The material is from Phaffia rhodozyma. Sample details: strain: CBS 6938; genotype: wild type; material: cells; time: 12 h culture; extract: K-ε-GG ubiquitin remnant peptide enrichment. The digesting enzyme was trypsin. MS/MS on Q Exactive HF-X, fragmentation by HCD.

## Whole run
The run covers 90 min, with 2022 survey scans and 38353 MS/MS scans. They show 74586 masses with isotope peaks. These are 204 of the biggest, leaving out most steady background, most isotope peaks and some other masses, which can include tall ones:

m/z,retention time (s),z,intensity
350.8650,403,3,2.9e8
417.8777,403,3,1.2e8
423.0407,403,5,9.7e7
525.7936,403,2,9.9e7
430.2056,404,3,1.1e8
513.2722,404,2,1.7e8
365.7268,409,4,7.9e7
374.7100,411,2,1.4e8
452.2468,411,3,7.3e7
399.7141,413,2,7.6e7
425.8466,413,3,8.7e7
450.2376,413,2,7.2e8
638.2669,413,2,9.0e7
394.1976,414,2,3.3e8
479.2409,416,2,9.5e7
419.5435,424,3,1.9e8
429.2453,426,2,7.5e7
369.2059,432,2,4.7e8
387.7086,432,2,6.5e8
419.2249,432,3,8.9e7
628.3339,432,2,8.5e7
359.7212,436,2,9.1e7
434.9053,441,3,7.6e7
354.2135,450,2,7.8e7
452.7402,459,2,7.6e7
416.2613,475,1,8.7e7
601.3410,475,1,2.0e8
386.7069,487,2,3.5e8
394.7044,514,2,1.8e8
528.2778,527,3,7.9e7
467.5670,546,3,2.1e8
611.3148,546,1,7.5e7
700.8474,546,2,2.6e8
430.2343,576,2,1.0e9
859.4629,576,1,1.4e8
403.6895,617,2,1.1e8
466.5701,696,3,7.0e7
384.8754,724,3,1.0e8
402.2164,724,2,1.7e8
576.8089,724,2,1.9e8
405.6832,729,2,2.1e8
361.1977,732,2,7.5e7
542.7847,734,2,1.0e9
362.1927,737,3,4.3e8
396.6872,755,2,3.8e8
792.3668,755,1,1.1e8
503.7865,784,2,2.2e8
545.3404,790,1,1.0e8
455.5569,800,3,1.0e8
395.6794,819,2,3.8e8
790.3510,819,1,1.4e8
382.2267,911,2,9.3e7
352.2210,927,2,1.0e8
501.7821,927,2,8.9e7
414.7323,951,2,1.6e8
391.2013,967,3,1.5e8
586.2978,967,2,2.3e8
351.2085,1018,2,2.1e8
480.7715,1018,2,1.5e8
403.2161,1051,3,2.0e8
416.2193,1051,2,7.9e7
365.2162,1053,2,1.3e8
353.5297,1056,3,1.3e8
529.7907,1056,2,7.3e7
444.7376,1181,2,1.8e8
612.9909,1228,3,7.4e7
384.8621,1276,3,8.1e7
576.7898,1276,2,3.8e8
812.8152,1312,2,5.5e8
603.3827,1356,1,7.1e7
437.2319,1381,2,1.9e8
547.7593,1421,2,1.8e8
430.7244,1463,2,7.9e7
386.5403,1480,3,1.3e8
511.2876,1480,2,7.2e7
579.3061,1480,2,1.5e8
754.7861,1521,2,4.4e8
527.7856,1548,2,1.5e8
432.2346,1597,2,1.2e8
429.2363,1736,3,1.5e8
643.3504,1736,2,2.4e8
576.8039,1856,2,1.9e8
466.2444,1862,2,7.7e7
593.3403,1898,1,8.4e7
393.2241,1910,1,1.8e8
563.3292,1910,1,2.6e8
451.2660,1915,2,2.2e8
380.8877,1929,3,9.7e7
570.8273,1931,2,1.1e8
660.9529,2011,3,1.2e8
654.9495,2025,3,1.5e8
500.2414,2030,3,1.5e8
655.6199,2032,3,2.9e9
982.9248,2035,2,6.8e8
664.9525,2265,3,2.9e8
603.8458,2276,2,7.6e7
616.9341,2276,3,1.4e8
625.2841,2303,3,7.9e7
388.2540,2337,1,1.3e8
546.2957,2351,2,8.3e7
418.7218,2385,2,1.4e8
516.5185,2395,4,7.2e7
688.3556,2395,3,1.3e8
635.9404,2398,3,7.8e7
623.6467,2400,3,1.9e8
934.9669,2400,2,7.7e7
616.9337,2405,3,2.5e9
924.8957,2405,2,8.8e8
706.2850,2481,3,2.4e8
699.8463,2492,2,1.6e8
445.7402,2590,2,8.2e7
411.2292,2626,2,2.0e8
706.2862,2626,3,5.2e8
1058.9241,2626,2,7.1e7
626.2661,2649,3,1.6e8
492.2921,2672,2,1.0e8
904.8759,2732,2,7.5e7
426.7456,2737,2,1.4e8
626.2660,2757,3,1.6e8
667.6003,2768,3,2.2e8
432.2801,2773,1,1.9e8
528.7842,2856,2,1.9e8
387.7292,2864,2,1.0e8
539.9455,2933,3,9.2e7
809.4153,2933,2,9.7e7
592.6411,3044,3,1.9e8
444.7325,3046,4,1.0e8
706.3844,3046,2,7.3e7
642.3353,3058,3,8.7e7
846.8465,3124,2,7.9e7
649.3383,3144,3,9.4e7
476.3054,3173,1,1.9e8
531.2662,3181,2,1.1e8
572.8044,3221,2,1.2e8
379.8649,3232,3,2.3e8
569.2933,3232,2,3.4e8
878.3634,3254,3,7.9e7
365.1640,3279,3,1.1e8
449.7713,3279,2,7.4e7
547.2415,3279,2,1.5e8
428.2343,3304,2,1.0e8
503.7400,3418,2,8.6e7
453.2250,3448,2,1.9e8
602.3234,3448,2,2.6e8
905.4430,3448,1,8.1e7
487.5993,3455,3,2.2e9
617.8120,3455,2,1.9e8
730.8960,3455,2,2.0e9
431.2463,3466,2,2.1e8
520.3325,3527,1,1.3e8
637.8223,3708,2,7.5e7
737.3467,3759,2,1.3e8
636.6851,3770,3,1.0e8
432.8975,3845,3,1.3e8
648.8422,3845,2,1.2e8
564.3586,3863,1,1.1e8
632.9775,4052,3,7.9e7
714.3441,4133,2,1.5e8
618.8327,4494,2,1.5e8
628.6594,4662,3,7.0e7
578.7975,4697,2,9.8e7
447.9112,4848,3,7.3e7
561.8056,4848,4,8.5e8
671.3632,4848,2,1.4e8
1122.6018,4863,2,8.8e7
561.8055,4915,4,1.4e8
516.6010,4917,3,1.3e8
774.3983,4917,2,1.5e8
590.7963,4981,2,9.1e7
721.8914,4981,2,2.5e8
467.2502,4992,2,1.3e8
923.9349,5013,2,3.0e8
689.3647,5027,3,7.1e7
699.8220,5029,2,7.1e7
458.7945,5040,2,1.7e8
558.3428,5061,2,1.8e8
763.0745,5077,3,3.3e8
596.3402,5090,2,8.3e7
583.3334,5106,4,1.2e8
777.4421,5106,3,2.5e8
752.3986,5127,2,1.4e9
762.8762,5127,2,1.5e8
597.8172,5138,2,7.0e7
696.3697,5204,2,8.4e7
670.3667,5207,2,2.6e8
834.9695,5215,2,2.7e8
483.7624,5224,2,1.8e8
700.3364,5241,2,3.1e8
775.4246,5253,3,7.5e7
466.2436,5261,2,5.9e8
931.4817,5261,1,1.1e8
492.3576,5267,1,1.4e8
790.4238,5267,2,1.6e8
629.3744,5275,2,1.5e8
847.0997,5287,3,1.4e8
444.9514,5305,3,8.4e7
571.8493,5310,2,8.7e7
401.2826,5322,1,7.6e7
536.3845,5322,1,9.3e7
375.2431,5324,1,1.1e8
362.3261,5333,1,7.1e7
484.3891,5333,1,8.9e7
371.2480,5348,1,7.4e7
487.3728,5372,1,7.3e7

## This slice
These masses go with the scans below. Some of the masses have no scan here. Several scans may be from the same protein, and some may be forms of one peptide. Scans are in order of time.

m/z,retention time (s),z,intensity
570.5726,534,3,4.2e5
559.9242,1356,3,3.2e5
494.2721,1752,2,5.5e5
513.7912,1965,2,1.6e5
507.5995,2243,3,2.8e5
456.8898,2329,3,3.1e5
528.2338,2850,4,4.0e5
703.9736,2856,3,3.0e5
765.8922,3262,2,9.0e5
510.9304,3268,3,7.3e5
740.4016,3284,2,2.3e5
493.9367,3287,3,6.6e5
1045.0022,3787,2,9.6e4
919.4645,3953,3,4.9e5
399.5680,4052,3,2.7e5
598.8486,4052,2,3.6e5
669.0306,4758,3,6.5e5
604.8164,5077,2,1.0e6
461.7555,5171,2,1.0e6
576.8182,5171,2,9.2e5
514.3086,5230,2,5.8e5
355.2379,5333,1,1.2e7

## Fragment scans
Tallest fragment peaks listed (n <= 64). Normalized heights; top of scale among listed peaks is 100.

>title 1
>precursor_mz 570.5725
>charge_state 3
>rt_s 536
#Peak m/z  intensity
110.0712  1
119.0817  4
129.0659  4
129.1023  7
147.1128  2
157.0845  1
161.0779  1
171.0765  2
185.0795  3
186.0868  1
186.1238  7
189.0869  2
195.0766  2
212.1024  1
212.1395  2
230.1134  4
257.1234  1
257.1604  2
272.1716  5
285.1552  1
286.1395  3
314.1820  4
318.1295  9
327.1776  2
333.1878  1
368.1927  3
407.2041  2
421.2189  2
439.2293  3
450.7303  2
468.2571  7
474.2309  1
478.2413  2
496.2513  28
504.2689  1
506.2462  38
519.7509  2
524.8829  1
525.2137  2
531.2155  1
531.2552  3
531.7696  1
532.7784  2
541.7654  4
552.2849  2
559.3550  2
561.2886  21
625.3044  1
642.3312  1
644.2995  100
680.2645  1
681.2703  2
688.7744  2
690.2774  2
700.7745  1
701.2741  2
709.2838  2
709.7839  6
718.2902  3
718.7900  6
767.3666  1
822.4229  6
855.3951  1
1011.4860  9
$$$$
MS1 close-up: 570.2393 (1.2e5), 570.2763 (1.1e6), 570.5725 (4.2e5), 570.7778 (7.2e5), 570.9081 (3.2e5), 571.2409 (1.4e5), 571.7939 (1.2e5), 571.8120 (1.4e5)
Top hit: no confident match

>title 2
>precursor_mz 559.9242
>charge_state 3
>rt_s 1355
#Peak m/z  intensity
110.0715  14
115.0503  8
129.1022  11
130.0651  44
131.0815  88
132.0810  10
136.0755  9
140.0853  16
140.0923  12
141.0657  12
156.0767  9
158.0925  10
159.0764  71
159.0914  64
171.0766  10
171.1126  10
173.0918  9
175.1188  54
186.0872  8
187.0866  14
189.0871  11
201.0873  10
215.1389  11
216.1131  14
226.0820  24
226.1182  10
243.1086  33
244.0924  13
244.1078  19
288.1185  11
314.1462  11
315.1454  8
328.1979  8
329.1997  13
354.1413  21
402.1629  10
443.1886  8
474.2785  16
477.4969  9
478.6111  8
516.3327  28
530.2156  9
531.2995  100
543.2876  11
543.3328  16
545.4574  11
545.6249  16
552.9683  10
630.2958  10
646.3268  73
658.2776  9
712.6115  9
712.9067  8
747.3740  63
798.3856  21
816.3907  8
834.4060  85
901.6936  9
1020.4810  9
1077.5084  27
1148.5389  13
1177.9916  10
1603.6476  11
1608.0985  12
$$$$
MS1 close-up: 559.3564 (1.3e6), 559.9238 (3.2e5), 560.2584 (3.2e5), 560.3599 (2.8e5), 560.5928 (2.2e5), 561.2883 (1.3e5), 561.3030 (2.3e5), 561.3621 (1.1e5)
Top hit: SAENQAGWSTDGGK(+114.04)R
Confidence: almost certain
Protein: RING-type E3 ubiquitin transferase (A0A0F7SJJ5, Phaffia rhodozyma)
Fragment annotation: 115.0503 int. GG | 131.0815 a2 | 141.0657 b2-H2O | 158.0925 y1-NH3 | 159.0764 b2 | 159.0914 imm W | 171.0766 int. ST-H2O | 173.0918 int. AE-CO | 175.1188 y1 | 189.0871 int. ST | 201.0873 int. AE | 216.1131 int. GW-CO | 226.0820 int. EN-H2O | 243.1086 int. NQ | 244.0924 int. EN | 244.1078 int. GW | 288.1185 b3 | 314.1462 int. NQA | 315.1454 int. AGW | 402.1629 b4 | 443.1886 int. AENQ | 474.2785 y3 | 530.2156 b5 | 531.2995 y4 | 630.2958 y11-NH3²⁺ | 646.3268 y5 | 658.2776 b7 | 747.3740 y6 | 816.3907 y7-H2O | 834.4060 y7 | 1020.4810 y8 | 1077.5084 y9 | 1148.5389 y10

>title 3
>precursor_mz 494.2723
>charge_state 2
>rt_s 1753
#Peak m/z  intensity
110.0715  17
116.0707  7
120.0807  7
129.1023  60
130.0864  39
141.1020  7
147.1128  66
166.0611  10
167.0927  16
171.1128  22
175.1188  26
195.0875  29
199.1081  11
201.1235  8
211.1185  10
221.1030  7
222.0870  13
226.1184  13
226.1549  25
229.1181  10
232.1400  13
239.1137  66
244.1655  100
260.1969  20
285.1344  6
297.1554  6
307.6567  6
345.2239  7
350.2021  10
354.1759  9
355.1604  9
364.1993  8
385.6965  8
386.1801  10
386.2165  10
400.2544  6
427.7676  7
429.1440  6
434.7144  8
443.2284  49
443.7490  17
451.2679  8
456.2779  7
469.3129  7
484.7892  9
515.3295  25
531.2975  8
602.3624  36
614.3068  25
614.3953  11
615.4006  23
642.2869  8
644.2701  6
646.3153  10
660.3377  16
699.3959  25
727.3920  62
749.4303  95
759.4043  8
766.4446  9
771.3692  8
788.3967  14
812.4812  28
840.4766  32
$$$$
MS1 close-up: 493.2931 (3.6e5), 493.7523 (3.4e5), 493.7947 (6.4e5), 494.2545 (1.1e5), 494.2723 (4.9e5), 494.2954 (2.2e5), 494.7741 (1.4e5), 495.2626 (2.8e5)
Top hit: THFSQIVR
Confidence: highly likely
Protein: IRF-2-binding protein CELTIX-1, contains BROMO domain (A0A0F7SFD4, Phaffia rhodozyma)
Fragment annotation: 110.0715 imm H | 120.0807 imm F | 175.1188 y1 | 211.1185 a2 | 221.1030 b2-H2O | 239.1137 b2 | 386.1801 b3 | 443.7490 y7²⁺ | 515.3295 y4 | 602.3624 y5 | 749.4303 y6
Likely interfering peptide: TPQEMGVPK (2+, m/z 493.75): 147.1128 y1 | 199.1081 b2 | 244.1655 y2 | 400.2544 y4 | 531.2975 y5 | 644.2701 b6 | 660.3377 y6 | 788.3967 y7

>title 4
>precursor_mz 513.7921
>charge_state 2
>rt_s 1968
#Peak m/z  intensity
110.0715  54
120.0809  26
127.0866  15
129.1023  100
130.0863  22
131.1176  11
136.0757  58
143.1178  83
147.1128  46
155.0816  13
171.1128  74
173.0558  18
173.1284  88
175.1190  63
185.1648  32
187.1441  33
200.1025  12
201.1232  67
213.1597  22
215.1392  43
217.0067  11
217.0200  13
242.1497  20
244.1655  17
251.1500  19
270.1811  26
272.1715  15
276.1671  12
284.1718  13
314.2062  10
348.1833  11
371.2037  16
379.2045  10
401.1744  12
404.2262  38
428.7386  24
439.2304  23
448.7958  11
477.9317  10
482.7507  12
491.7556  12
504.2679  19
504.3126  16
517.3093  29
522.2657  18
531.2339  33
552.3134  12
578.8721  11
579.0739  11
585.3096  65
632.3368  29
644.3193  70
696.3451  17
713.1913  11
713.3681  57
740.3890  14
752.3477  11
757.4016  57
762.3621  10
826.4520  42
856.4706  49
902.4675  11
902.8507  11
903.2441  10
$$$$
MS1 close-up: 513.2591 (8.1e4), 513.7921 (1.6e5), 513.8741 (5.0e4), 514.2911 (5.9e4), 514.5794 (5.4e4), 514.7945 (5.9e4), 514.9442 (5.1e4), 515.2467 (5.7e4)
Top hit: AVVLLC(+57.02)SHK
Confidence: almost certain
Protein: Thioredoxin-like fold (A0A0F7SG03, Phaffia rhodozyma)
Fragment annotation: 110.0715 imm H | 129.1023 y1-H2O | 130.0863 y1-NH3 | 143.1178 a2 | 147.1128 y1 | 171.1128 b2 | 270.1811 b3 | 284.1718 y2 | 371.2037 y3 | 379.2045 y6²⁺ | 428.7386 y7²⁺ | 531.2339 y4 | 644.3193 y5 | 757.4016 y6 | 856.4706 y7

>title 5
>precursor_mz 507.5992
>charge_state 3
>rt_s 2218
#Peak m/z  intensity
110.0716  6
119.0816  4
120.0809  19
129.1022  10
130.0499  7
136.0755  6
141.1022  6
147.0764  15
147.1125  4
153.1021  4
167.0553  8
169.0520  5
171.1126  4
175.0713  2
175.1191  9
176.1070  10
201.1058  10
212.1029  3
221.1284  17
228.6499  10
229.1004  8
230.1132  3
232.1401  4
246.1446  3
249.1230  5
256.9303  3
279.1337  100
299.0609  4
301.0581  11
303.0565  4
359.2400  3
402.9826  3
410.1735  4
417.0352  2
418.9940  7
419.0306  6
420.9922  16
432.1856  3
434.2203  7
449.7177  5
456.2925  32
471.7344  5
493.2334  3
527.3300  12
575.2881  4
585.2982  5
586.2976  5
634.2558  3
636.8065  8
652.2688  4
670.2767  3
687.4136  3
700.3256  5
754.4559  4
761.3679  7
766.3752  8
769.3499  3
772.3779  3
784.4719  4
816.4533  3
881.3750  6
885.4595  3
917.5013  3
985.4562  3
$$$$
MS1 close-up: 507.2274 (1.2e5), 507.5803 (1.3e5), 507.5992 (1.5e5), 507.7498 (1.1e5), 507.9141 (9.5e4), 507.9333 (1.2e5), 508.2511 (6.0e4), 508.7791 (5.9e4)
Top hit: SSPHSSSPGGLAPALR
Confidence: almost certain
Protein: Zinc finger, C2H2 (A0A0F7SRF9, Phaffia rhodozyma)
Fragment annotation: 110.0716 imm H | 147.0764 a2 | 175.0713 b2 | 175.1191 y1 | 212.1029 int. PGG | 228.6499 y4²⁺ | 359.2400 y3 | 432.1856 b10-H2O²⁺ | 456.2925 y4 | 527.3300 y5 | 652.2688 b7-H2O | 670.2767 b7 | 754.4559 y8 | 881.3750 b10

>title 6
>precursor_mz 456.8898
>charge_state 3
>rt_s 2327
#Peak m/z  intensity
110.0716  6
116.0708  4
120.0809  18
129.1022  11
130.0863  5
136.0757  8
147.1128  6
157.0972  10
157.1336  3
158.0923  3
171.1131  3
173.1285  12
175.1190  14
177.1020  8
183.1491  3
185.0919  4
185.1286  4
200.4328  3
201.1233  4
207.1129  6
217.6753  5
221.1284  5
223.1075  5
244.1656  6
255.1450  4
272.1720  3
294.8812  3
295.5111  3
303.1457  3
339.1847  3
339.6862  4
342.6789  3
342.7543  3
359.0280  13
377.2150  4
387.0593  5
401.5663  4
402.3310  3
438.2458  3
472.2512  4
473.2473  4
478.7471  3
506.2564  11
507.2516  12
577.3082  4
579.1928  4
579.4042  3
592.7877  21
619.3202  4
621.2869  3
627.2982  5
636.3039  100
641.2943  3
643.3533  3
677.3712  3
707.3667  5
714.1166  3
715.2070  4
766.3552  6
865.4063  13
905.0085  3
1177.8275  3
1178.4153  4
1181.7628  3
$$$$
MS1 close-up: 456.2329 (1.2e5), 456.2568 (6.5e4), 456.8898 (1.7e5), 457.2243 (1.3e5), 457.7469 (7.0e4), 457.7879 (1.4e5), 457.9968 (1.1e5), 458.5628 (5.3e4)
Top hit: none found

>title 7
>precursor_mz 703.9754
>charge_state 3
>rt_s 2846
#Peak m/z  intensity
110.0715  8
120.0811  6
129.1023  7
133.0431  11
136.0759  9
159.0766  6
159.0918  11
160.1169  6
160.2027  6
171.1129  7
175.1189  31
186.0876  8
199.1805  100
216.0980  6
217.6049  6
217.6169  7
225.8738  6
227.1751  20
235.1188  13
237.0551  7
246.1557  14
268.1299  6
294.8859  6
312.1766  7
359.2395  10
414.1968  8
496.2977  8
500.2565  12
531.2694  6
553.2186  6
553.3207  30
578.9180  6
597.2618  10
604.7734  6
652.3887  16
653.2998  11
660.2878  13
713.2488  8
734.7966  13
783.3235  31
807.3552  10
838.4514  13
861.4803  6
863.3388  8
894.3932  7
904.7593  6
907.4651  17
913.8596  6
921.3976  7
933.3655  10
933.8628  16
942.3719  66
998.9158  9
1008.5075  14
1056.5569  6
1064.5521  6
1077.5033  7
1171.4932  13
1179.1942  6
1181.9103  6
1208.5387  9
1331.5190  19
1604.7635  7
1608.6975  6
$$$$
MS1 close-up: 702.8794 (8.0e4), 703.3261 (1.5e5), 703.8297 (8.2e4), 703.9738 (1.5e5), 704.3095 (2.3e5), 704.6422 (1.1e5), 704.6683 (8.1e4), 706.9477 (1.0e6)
Top hit: LIGTC(+57.02)PHC(+57.02)SYNFC(+57.02)STHR
Confidence: almost certain
Protein: Nuclear protein (A0A0F7SRD4, Phaffia rhodozyma)
Fragment annotation: 110.0715 imm H | 120.0811 imm F | 133.0431 imm C(cam) | 136.0759 imm Y | 159.0766 int. GT | 171.1129 int. IG | 175.1189 y1 | 199.1805 a2 | 227.1751 b2 | 235.1188 int. PH | 312.1766 y2 | 500.2565 y4 | 660.2878 y5 | 734.7966 y11²⁺ | 783.3235 y12²⁺ | 807.3552 y6 | 863.3388 y13²⁺ | 913.8596 y14²⁺ | 921.3976 y7 | 933.3655 y15-H2O²⁺ | 933.8628 y15-NH3²⁺ | 942.3719 y15²⁺ | 998.9158 y16²⁺ | 1171.4932 y9 | 1331.5190 y10

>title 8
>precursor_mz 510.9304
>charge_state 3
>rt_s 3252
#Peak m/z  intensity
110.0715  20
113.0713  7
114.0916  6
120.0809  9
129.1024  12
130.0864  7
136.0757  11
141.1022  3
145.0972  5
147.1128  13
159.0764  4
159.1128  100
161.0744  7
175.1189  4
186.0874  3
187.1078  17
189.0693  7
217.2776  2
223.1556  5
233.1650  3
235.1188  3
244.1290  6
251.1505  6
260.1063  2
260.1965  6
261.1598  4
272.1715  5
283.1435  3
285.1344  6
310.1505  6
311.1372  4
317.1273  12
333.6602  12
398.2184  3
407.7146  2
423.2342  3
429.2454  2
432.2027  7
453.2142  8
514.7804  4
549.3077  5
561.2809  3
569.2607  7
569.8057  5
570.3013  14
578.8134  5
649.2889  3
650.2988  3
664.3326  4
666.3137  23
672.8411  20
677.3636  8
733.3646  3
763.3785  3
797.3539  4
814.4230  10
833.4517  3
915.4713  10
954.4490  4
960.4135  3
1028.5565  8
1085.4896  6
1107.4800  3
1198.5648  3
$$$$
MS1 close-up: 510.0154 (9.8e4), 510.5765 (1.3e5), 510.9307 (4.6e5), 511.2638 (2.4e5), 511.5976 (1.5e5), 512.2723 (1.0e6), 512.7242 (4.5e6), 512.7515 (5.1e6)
Top hit: SVGMQLTHQSAMLK
Confidence: almost certain
Protein: Vacuolar sorting protein VPS24 (A0A0F7SK12, Phaffia rhodozyma)
Fragment annotation: 110.0715 imm H | 129.1024 y1-H2O | 130.0864 y1-NH3 | 147.1128 y1 | 159.0764 int. SA | 159.1128 a2 | 161.0744 int. GM-CO | 187.1078 b2 | 189.0693 int. GM | 244.1290 b3 | 260.1063 int. MQ | 260.1965 y2 | 317.1273 int. GMQ | 407.7146 y7²⁺ | 514.7804 y9²⁺ | 549.3077 y5 | 569.8057 y10-H2O²⁺ | 570.3013 y10-NH3²⁺ | 578.8134 y10²⁺ | 664.3326 y12-NH3²⁺ | 672.8411 y12²⁺ | 677.3636 y6 | 814.4230 y7 | 915.4713 y8 | 1028.5565 y9

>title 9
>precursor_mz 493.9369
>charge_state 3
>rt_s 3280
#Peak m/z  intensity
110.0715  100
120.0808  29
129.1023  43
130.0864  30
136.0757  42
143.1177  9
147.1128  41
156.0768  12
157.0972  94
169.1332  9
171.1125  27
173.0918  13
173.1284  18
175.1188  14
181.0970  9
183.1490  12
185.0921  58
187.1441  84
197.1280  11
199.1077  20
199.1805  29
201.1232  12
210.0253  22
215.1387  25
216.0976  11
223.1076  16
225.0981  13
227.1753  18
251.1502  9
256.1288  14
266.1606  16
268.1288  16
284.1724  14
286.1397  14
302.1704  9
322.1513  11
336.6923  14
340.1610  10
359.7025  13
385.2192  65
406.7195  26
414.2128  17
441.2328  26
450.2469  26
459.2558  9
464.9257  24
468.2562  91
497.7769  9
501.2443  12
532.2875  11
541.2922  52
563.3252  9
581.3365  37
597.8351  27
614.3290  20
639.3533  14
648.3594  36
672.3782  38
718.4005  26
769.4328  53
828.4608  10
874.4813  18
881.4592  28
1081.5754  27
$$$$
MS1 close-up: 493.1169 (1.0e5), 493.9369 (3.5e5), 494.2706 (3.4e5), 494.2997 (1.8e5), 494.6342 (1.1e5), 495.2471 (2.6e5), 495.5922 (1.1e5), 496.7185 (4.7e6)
Top hit: SPTISIYHLPSHK
Confidence: almost certain
Protein: Thioredoxin-like fold (A0A0F7SKD1, Phaffia rhodozyma)
Fragment annotation: 110.0715 imm H | 129.1023 y1-H2O | 130.0864 y1-NH3 | 136.0757 imm Y | 147.1128 y1 | 157.0972 a2 | 171.1125 int. PT-CO | 173.1284 int. IS-CO | 181.0970 int. PT-H2O | 185.0921 b2 | 187.1441 int. TI-CO | 197.1280 int. TI-H2O | 199.1077 int. PT | 201.1232 int. IS | 215.1387 int. TI | 225.0981 int. SH | 251.1502 int. HL | 266.1606 y2-H2O | 268.1288 b3-H2O | 284.1724 y2 | 286.1397 b3 | 302.1704 int. TIS | 322.1513 int. PSH | 359.7025 y6²⁺ | 414.2128 int. IYH | 441.2328 y7²⁺ | 450.2469 y4-H2O | 464.9257 y12³⁺ | 468.2562 y4 | 497.7769 y8²⁺ | 501.2443 int. SIYH | 532.2875 y9-H2O²⁺ | 541.2922 y9²⁺ | 563.3252 y5-H2O | 581.3365 y5 | 597.8351 y10²⁺ | 639.3533 y11-H2O²⁺ | 648.3594 y11²⁺ | 718.4005 y6 | 881.4592 y7 | 1081.5754 y9

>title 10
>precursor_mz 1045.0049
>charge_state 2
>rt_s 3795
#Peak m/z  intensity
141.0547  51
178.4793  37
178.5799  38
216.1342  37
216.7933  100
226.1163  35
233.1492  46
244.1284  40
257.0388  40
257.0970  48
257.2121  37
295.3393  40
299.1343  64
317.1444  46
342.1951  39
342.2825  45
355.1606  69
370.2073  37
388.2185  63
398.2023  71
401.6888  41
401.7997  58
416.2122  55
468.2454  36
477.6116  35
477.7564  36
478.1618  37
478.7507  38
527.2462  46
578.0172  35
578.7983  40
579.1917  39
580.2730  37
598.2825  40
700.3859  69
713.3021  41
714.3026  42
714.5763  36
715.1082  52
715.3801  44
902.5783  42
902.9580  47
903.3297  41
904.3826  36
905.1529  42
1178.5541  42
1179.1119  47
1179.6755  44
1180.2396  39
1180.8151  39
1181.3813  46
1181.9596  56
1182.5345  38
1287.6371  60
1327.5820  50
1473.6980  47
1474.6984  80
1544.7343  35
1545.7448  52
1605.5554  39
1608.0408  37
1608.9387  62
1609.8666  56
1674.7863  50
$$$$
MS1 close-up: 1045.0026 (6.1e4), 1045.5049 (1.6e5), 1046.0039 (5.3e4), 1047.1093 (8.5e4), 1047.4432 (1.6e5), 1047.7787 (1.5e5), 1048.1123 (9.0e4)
Top hit: TASGVEAGEGEEGSKPQEITL
Confidence: highly likely
Protein: Fad binding domain-containing protein (A0A0F7SKB7, Phaffia rhodozyma)
Fragment annotation: 233.1492 y2 | 299.1343 b4-H2O | 317.1444 b4 | 388.2185 a5 | 398.2023 b5-H2O | 416.2122 b5 | 527.2462 b6-H2O | 598.2825 b7-H2O | 700.3859 y6 | 1287.6371 y12 | 1473.6980 y14 | 1474.6984 y14 iso1 | 1544.7343 y15 | 1545.7448 y15 iso1

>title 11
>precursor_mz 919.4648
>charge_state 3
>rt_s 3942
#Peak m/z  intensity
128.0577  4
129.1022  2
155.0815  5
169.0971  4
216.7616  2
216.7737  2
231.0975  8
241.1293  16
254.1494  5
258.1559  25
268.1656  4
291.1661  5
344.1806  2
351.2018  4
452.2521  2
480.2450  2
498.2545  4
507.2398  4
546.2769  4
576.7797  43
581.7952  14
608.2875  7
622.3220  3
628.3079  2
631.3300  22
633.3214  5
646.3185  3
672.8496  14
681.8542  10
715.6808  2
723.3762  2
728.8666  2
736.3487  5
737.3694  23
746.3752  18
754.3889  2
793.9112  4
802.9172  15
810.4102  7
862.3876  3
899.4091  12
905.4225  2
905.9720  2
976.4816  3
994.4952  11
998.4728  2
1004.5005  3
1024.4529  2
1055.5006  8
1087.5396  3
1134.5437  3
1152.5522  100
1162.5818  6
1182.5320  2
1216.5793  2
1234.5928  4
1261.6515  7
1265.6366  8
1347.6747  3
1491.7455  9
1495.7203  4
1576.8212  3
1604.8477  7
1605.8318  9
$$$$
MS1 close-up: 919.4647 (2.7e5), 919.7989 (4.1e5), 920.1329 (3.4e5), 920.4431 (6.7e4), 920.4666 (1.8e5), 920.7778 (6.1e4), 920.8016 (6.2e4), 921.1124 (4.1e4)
Top hit: TRPPPSSSPSPAVTEIPGVYQTSESGK
Confidence: almost certain
Protein: Thioredoxin-like fold (A0A0F7SG03, Phaffia rhodozyma)
Fragment annotation: 129.1022 y1-H2O | 155.0815 int. PG | 169.0971 int. PA | 231.0975 int. TE | 241.1293 b2-NH3 | 254.1494 int. PGV | 258.1559 b2 | 268.1656 int. PAV | 291.1661 y3 | 344.1806 int. TEI | 452.2521 int. PSPAV | 498.2545 int. PAVTE | 507.2398 y5 | 546.2769 b11²⁺ | 576.7797 y11²⁺ | 581.7952 b12²⁺ | 608.2875 y6 | 622.3220 b13-H2O²⁺ | 631.3300 b13²⁺ | 633.3214 y12²⁺ | 646.3185 int. PGVYQT | 672.8496 b14-H2O²⁺ | 681.8542 b14²⁺ | 723.3762 b7 | 736.3487 y7 | 737.3694 b15-H2O²⁺ | 746.3752 b15²⁺ | 793.9112 b16-H2O²⁺ | 802.9172 b16²⁺ | 810.4102 b8 | 899.4091 y8 | 976.4816 b10-H2O | 994.4952 b10 | 998.4728 y9 | 1055.5006 y10 | 1134.5437 y11-H2O | 1152.5522 y11 | 1162.5818 b12 | 1261.6515 b13 | 1265.6366 y12 | 1491.7455 b15 | 1495.7203 y14

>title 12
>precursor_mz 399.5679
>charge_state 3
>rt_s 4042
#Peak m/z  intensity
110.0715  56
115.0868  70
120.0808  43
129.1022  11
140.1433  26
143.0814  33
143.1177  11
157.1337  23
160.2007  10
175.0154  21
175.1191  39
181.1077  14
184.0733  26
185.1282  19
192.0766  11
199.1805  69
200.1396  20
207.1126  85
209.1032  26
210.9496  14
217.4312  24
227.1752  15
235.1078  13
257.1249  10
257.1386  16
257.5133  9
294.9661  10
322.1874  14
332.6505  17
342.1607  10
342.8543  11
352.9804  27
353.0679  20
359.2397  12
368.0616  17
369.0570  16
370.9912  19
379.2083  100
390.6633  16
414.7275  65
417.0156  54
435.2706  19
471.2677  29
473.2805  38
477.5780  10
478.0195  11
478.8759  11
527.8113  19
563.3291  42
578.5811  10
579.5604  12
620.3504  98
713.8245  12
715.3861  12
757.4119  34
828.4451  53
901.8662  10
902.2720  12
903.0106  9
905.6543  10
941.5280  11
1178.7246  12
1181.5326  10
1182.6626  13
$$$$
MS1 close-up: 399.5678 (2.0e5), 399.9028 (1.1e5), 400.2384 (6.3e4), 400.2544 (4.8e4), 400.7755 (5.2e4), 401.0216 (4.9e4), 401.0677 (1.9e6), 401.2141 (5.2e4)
Top hit: AALIAHFNALR
Confidence: almost certain
Protein: Thioredoxin-like fold (A0A0F7SKD1, Phaffia rhodozyma)
Fragment annotation: 110.0715 imm H | 115.0868 a2 | 120.0808 imm F | 143.0814 b2 | 157.1337 int. AL-CO | 175.1191 y1 | 181.1077 int. AH-CO | 185.1282 int. AL | 199.1805 int. LI-CO | 209.1032 int. AH | 227.1752 int. LI | 322.1874 int. IAH | 359.2397 y3 | 379.2083 y6²⁺ | 414.7275 y7²⁺ | 435.2706 int. LIAH | 471.2677 y8²⁺ | 473.2805 y4 | 527.8113 y9²⁺ | 563.3291 y10²⁺ | 620.3504 y5 | 757.4119 y6 | 828.4451 y7 | 941.5280 y8

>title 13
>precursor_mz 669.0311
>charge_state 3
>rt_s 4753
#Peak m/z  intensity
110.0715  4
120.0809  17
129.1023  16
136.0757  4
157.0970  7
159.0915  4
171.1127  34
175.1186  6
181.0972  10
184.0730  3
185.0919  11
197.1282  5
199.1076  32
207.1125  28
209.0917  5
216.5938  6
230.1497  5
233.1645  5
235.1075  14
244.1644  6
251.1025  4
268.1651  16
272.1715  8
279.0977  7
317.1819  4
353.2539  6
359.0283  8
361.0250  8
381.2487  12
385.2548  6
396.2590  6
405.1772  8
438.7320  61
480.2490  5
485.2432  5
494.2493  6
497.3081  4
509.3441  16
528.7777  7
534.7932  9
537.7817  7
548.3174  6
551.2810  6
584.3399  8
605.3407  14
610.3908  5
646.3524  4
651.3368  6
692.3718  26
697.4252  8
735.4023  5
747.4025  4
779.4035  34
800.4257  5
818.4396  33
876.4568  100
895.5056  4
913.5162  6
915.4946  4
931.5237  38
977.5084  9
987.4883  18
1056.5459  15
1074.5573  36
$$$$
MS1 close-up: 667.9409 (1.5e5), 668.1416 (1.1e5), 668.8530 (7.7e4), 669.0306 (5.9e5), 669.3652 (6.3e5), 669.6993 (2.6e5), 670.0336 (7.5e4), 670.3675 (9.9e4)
Top hit: SFSTKPVAIPTPSSGYLPR
Confidence: almost certain
Protein: Zinc finger, C2H2 (A0A0F7SRF9, Phaffia rhodozyma)
Fragment annotation: 120.0809 imm F | 136.0757 imm Y | 157.0970 int. PS-CO | 171.1127 int. VA | 175.1186 y1 | 181.0972 int. PT-H2O | 185.0919 int. PS | 197.1282 int. PV | 199.1076 int. PT | 207.1125 a2 | 230.1497 int. TK | 235.1075 b2 | 268.1651 int. PVA | 272.1715 y2 | 317.1819 int. STK | 381.2487 int. PVAI | 385.2548 y3 | 396.2590 int. KPVA | 405.1772 b4-H2O | 438.7320 y8²⁺ | 480.2490 y9-H2O²⁺ | 528.7777 y10-H2O²⁺ | 537.7817 y10²⁺ | 548.3174 y4 | 551.2810 b5 | 605.3407 y5 | 692.3718 y6 | 747.4025 b7 | 779.4035 y7 | 800.4257 b8-H2O | 818.4396 b8 | 876.4568 y8 | 913.5162 b9-H2O | 931.5237 b9 | 977.5084 y9 | 1056.5459 y10-H2O | 1074.5573 y10

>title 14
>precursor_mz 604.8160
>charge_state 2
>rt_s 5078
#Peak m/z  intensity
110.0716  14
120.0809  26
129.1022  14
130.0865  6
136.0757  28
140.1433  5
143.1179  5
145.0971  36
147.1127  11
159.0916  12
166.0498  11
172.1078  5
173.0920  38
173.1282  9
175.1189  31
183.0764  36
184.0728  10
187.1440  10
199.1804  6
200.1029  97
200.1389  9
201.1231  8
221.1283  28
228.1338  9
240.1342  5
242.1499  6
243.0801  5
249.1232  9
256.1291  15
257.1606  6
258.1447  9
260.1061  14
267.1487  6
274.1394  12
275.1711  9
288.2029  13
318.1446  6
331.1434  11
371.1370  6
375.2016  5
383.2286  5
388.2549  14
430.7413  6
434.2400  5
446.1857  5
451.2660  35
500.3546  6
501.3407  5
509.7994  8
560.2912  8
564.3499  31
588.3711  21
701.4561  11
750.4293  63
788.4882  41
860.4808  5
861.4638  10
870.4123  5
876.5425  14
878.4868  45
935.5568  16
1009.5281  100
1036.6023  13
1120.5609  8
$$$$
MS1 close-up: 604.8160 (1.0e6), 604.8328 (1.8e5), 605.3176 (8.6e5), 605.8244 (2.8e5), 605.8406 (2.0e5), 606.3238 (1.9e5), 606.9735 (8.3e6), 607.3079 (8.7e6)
Top hit: AQMQWIYLR
Confidence: almost certain
Protein: Fad binding domain-containing protein (A0A0F7SKB7, Phaffia rhodozyma)
Fragment annotation: 136.0757 imm Y | 159.0916 imm W | 172.1078 a2 | 175.1189 y1 | 183.0764 b2-NH3 | 200.1029 b2 | 260.1061 int. QM | 288.2029 y2 | 331.1434 b3 | 434.2400 y3-NH3 | 446.1857 int. MQW | 451.2660 y3 | 564.3499 y4 | 750.4293 y5 | 861.4638 y6-NH3 | 878.4868 y6 | 1009.5281 y7 | 1120.5609 y8-NH3

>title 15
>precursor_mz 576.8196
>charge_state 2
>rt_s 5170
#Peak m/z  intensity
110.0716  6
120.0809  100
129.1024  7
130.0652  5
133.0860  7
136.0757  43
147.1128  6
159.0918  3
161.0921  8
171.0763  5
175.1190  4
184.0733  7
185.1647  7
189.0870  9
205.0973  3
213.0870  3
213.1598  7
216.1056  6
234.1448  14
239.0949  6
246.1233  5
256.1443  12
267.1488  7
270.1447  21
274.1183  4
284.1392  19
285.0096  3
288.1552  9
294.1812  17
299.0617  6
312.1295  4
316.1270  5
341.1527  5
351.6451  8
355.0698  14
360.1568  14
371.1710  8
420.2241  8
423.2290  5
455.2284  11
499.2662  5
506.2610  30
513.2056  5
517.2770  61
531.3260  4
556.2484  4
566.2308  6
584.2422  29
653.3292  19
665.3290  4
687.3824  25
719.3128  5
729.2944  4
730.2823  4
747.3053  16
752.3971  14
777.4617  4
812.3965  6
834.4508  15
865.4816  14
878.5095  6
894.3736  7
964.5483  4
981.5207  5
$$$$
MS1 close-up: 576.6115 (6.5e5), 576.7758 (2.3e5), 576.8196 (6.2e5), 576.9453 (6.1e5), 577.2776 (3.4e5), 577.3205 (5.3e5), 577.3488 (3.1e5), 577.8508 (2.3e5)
Top hit: TSVLVFPDFK
Confidence: almost certain
Protein: Thioredoxin-like fold (A0A0F7SG03, Phaffia rhodozyma)
Fragment annotation: 120.0809 imm F | 129.1024 y1-H2O | 147.1128 y1 | 161.0921 a2 | 171.0763 b2-H2O | 189.0870 b2 | 270.1447 b3-H2O | 288.1552 b3 | 294.1812 y2 | 360.1568 int. FPD | 506.2610 y4 | 653.3292 y5 | 752.3971 y6 | 865.4816 y7 | 964.5483 y8

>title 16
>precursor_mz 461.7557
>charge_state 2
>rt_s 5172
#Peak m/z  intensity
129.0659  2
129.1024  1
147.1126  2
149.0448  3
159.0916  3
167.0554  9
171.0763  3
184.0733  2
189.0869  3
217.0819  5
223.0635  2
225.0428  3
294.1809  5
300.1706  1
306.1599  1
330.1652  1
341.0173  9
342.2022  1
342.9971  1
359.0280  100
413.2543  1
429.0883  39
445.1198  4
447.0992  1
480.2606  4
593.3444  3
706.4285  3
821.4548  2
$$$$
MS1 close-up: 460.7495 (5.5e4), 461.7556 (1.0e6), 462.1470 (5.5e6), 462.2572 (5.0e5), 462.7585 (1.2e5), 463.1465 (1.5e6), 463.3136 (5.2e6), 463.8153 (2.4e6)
Top hit: TDLLWFK
Confidence: highly likely
Protein: Copper transport protein (A0A0F7SRC4, Phaffia rhodozyma)
Fragment annotation: 129.1024 y1-H2O | 147.1126 y1 | 159.0916 imm W | 189.0869 a2 | 217.0819 b2 | 294.1809 y2 | 330.1652 b3 | 480.2606 y3 | 593.3444 y4 | 706.4285 y5 | 821.4548 y6

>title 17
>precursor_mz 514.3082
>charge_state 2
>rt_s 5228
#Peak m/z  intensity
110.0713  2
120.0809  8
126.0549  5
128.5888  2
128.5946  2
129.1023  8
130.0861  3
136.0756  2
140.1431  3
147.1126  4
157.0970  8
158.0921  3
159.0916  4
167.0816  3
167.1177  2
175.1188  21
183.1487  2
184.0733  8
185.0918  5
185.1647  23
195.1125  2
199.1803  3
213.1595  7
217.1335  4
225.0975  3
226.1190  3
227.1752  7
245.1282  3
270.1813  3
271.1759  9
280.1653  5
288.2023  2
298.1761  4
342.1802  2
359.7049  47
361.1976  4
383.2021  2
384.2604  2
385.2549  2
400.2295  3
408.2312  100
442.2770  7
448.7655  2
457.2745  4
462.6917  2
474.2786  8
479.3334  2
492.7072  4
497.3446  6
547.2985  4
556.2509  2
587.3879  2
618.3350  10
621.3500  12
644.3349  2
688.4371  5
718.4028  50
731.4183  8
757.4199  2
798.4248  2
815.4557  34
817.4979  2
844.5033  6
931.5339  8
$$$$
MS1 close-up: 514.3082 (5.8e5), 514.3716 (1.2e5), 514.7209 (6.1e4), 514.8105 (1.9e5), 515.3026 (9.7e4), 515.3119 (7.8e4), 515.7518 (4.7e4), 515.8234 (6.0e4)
Top hit: LVPPFIWR
Confidence: almost certain
Protein: Copper transport protein (A0A0F7SRC4, Phaffia rhodozyma)
Fragment annotation: 120.0809 imm F | 158.0921 y1-NH3 | 159.0916 imm W | 167.1177 int. PP-CO | 175.1188 y1 | 185.1647 a2 | 195.1125 int. PP | 213.1595 b2 | 217.1335 int. PF-CO | 245.1282 int. PF | 342.1802 int. PPF | 359.7049 y5²⁺ | 361.1976 y2 | 408.2312 y6²⁺ | 474.2786 y3 | 621.3500 y4 | 718.4028 y5 | 798.4248 y6-NH3 | 815.4557 y6

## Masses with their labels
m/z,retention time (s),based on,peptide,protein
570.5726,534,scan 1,unlabelled,-
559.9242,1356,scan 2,SAENQAGWSTDGGK(+114.04)R,RING-type E3 ubiquitin transferase (A0A0F7SJJ5)
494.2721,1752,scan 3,THFSQIVR,"IRF-2-binding protein CELTIX-1, contains BROMO domain (A0A0F7SFD4)"
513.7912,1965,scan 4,AVVLLC(+57.02)SHK,Thioredoxin-like fold (A0A0F7SG03)
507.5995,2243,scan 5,SSPHSSSPGGLAPALR,"Zinc finger, C2H2 (A0A0F7SRF9)"
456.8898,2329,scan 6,unlabelled,-
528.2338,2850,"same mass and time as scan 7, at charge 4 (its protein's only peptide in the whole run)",LIGTC(+57.02)PHC(+57.02)SYNFC(+57.02)STHR,Nuclear protein (A0A0F7SRD4) (rests on one peptide)
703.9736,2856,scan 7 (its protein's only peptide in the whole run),LIGTC(+57.02)PHC(+57.02)SYNFC(+57.02)STHR,Nuclear protein (A0A0F7SRD4) (rests on one peptide)
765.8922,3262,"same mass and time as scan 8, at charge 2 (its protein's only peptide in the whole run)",SVGMQLTHQSAMLK,Vacuolar sorting protein VPS24 (A0A0F7SK12) (rests on one peptide)
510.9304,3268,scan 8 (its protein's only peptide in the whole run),SVGMQLTHQSAMLK,Vacuolar sorting protein VPS24 (A0A0F7SK12) (rests on one peptide)
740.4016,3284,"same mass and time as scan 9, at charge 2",SPTISIYHLPSHK,Thioredoxin-like fold (A0A0F7SKD1)
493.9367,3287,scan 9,SPTISIYHLPSHK,Thioredoxin-like fold (A0A0F7SKD1)
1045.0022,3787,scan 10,TASGVEAGEGEEGSKPQEITL,Fad binding domain-containing protein (A0A0F7SKB7)
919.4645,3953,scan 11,TRPPPSSSPSPAVTEIPGVYQTSESGK,Thioredoxin-like fold (A0A0F7SG03)
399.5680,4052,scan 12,AALIAHFNALR,Thioredoxin-like fold (A0A0F7SKD1)
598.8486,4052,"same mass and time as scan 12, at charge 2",AALIAHFNALR,Thioredoxin-like fold (A0A0F7SKD1)
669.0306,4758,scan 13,SFSTKPVAIPTPSSGYLPR,"Zinc finger, C2H2 (A0A0F7SRF9)"
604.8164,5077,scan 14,AQMQWIYLR,Fad binding domain-containing protein (A0A0F7SKB7)
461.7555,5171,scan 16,TDLLWFK,Copper transport protein (A0A0F7SRC4)
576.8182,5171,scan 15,TSVLVFPDFK,Thioredoxin-like fold (A0A0F7SG03)
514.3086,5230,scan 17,LVPPFIWR,Copper transport protein (A0A0F7SRC4)
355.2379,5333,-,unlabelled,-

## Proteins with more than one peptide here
- Scans 4, 11 and 15: 3 peptides of Thioredoxin-like fold (A0A0F7SG03, Phaffia rhodozyma). These scans cover residues 128-154, 177-186 and 235-243 of its 393 residues.
- Scans 5 and 13: 2 peptides of Zinc finger, C2H2 (A0A0F7SRF9, Phaffia rhodozyma). These scans cover residues 58-76 and 386-401 of its 598 residues.
- Scans 9 and 12: 2 peptides of Thioredoxin-like fold (A0A0F7SKD1, Phaffia rhodozyma). These scans cover residues 182-205 of its 328 residues.
- Scans 10 and 14: 2 peptides of Fad binding domain-containing protein (A0A0F7SKB7, Phaffia rhodozyma). These scans cover residues 251-259 and 439-459 of its 459 residues.
- Scans 16 and 17: 2 peptides of Copper transport protein (A0A0F7SRC4, Phaffia rhodozyma). These scans cover residues 32-38 and 134-141 of its 194 residues.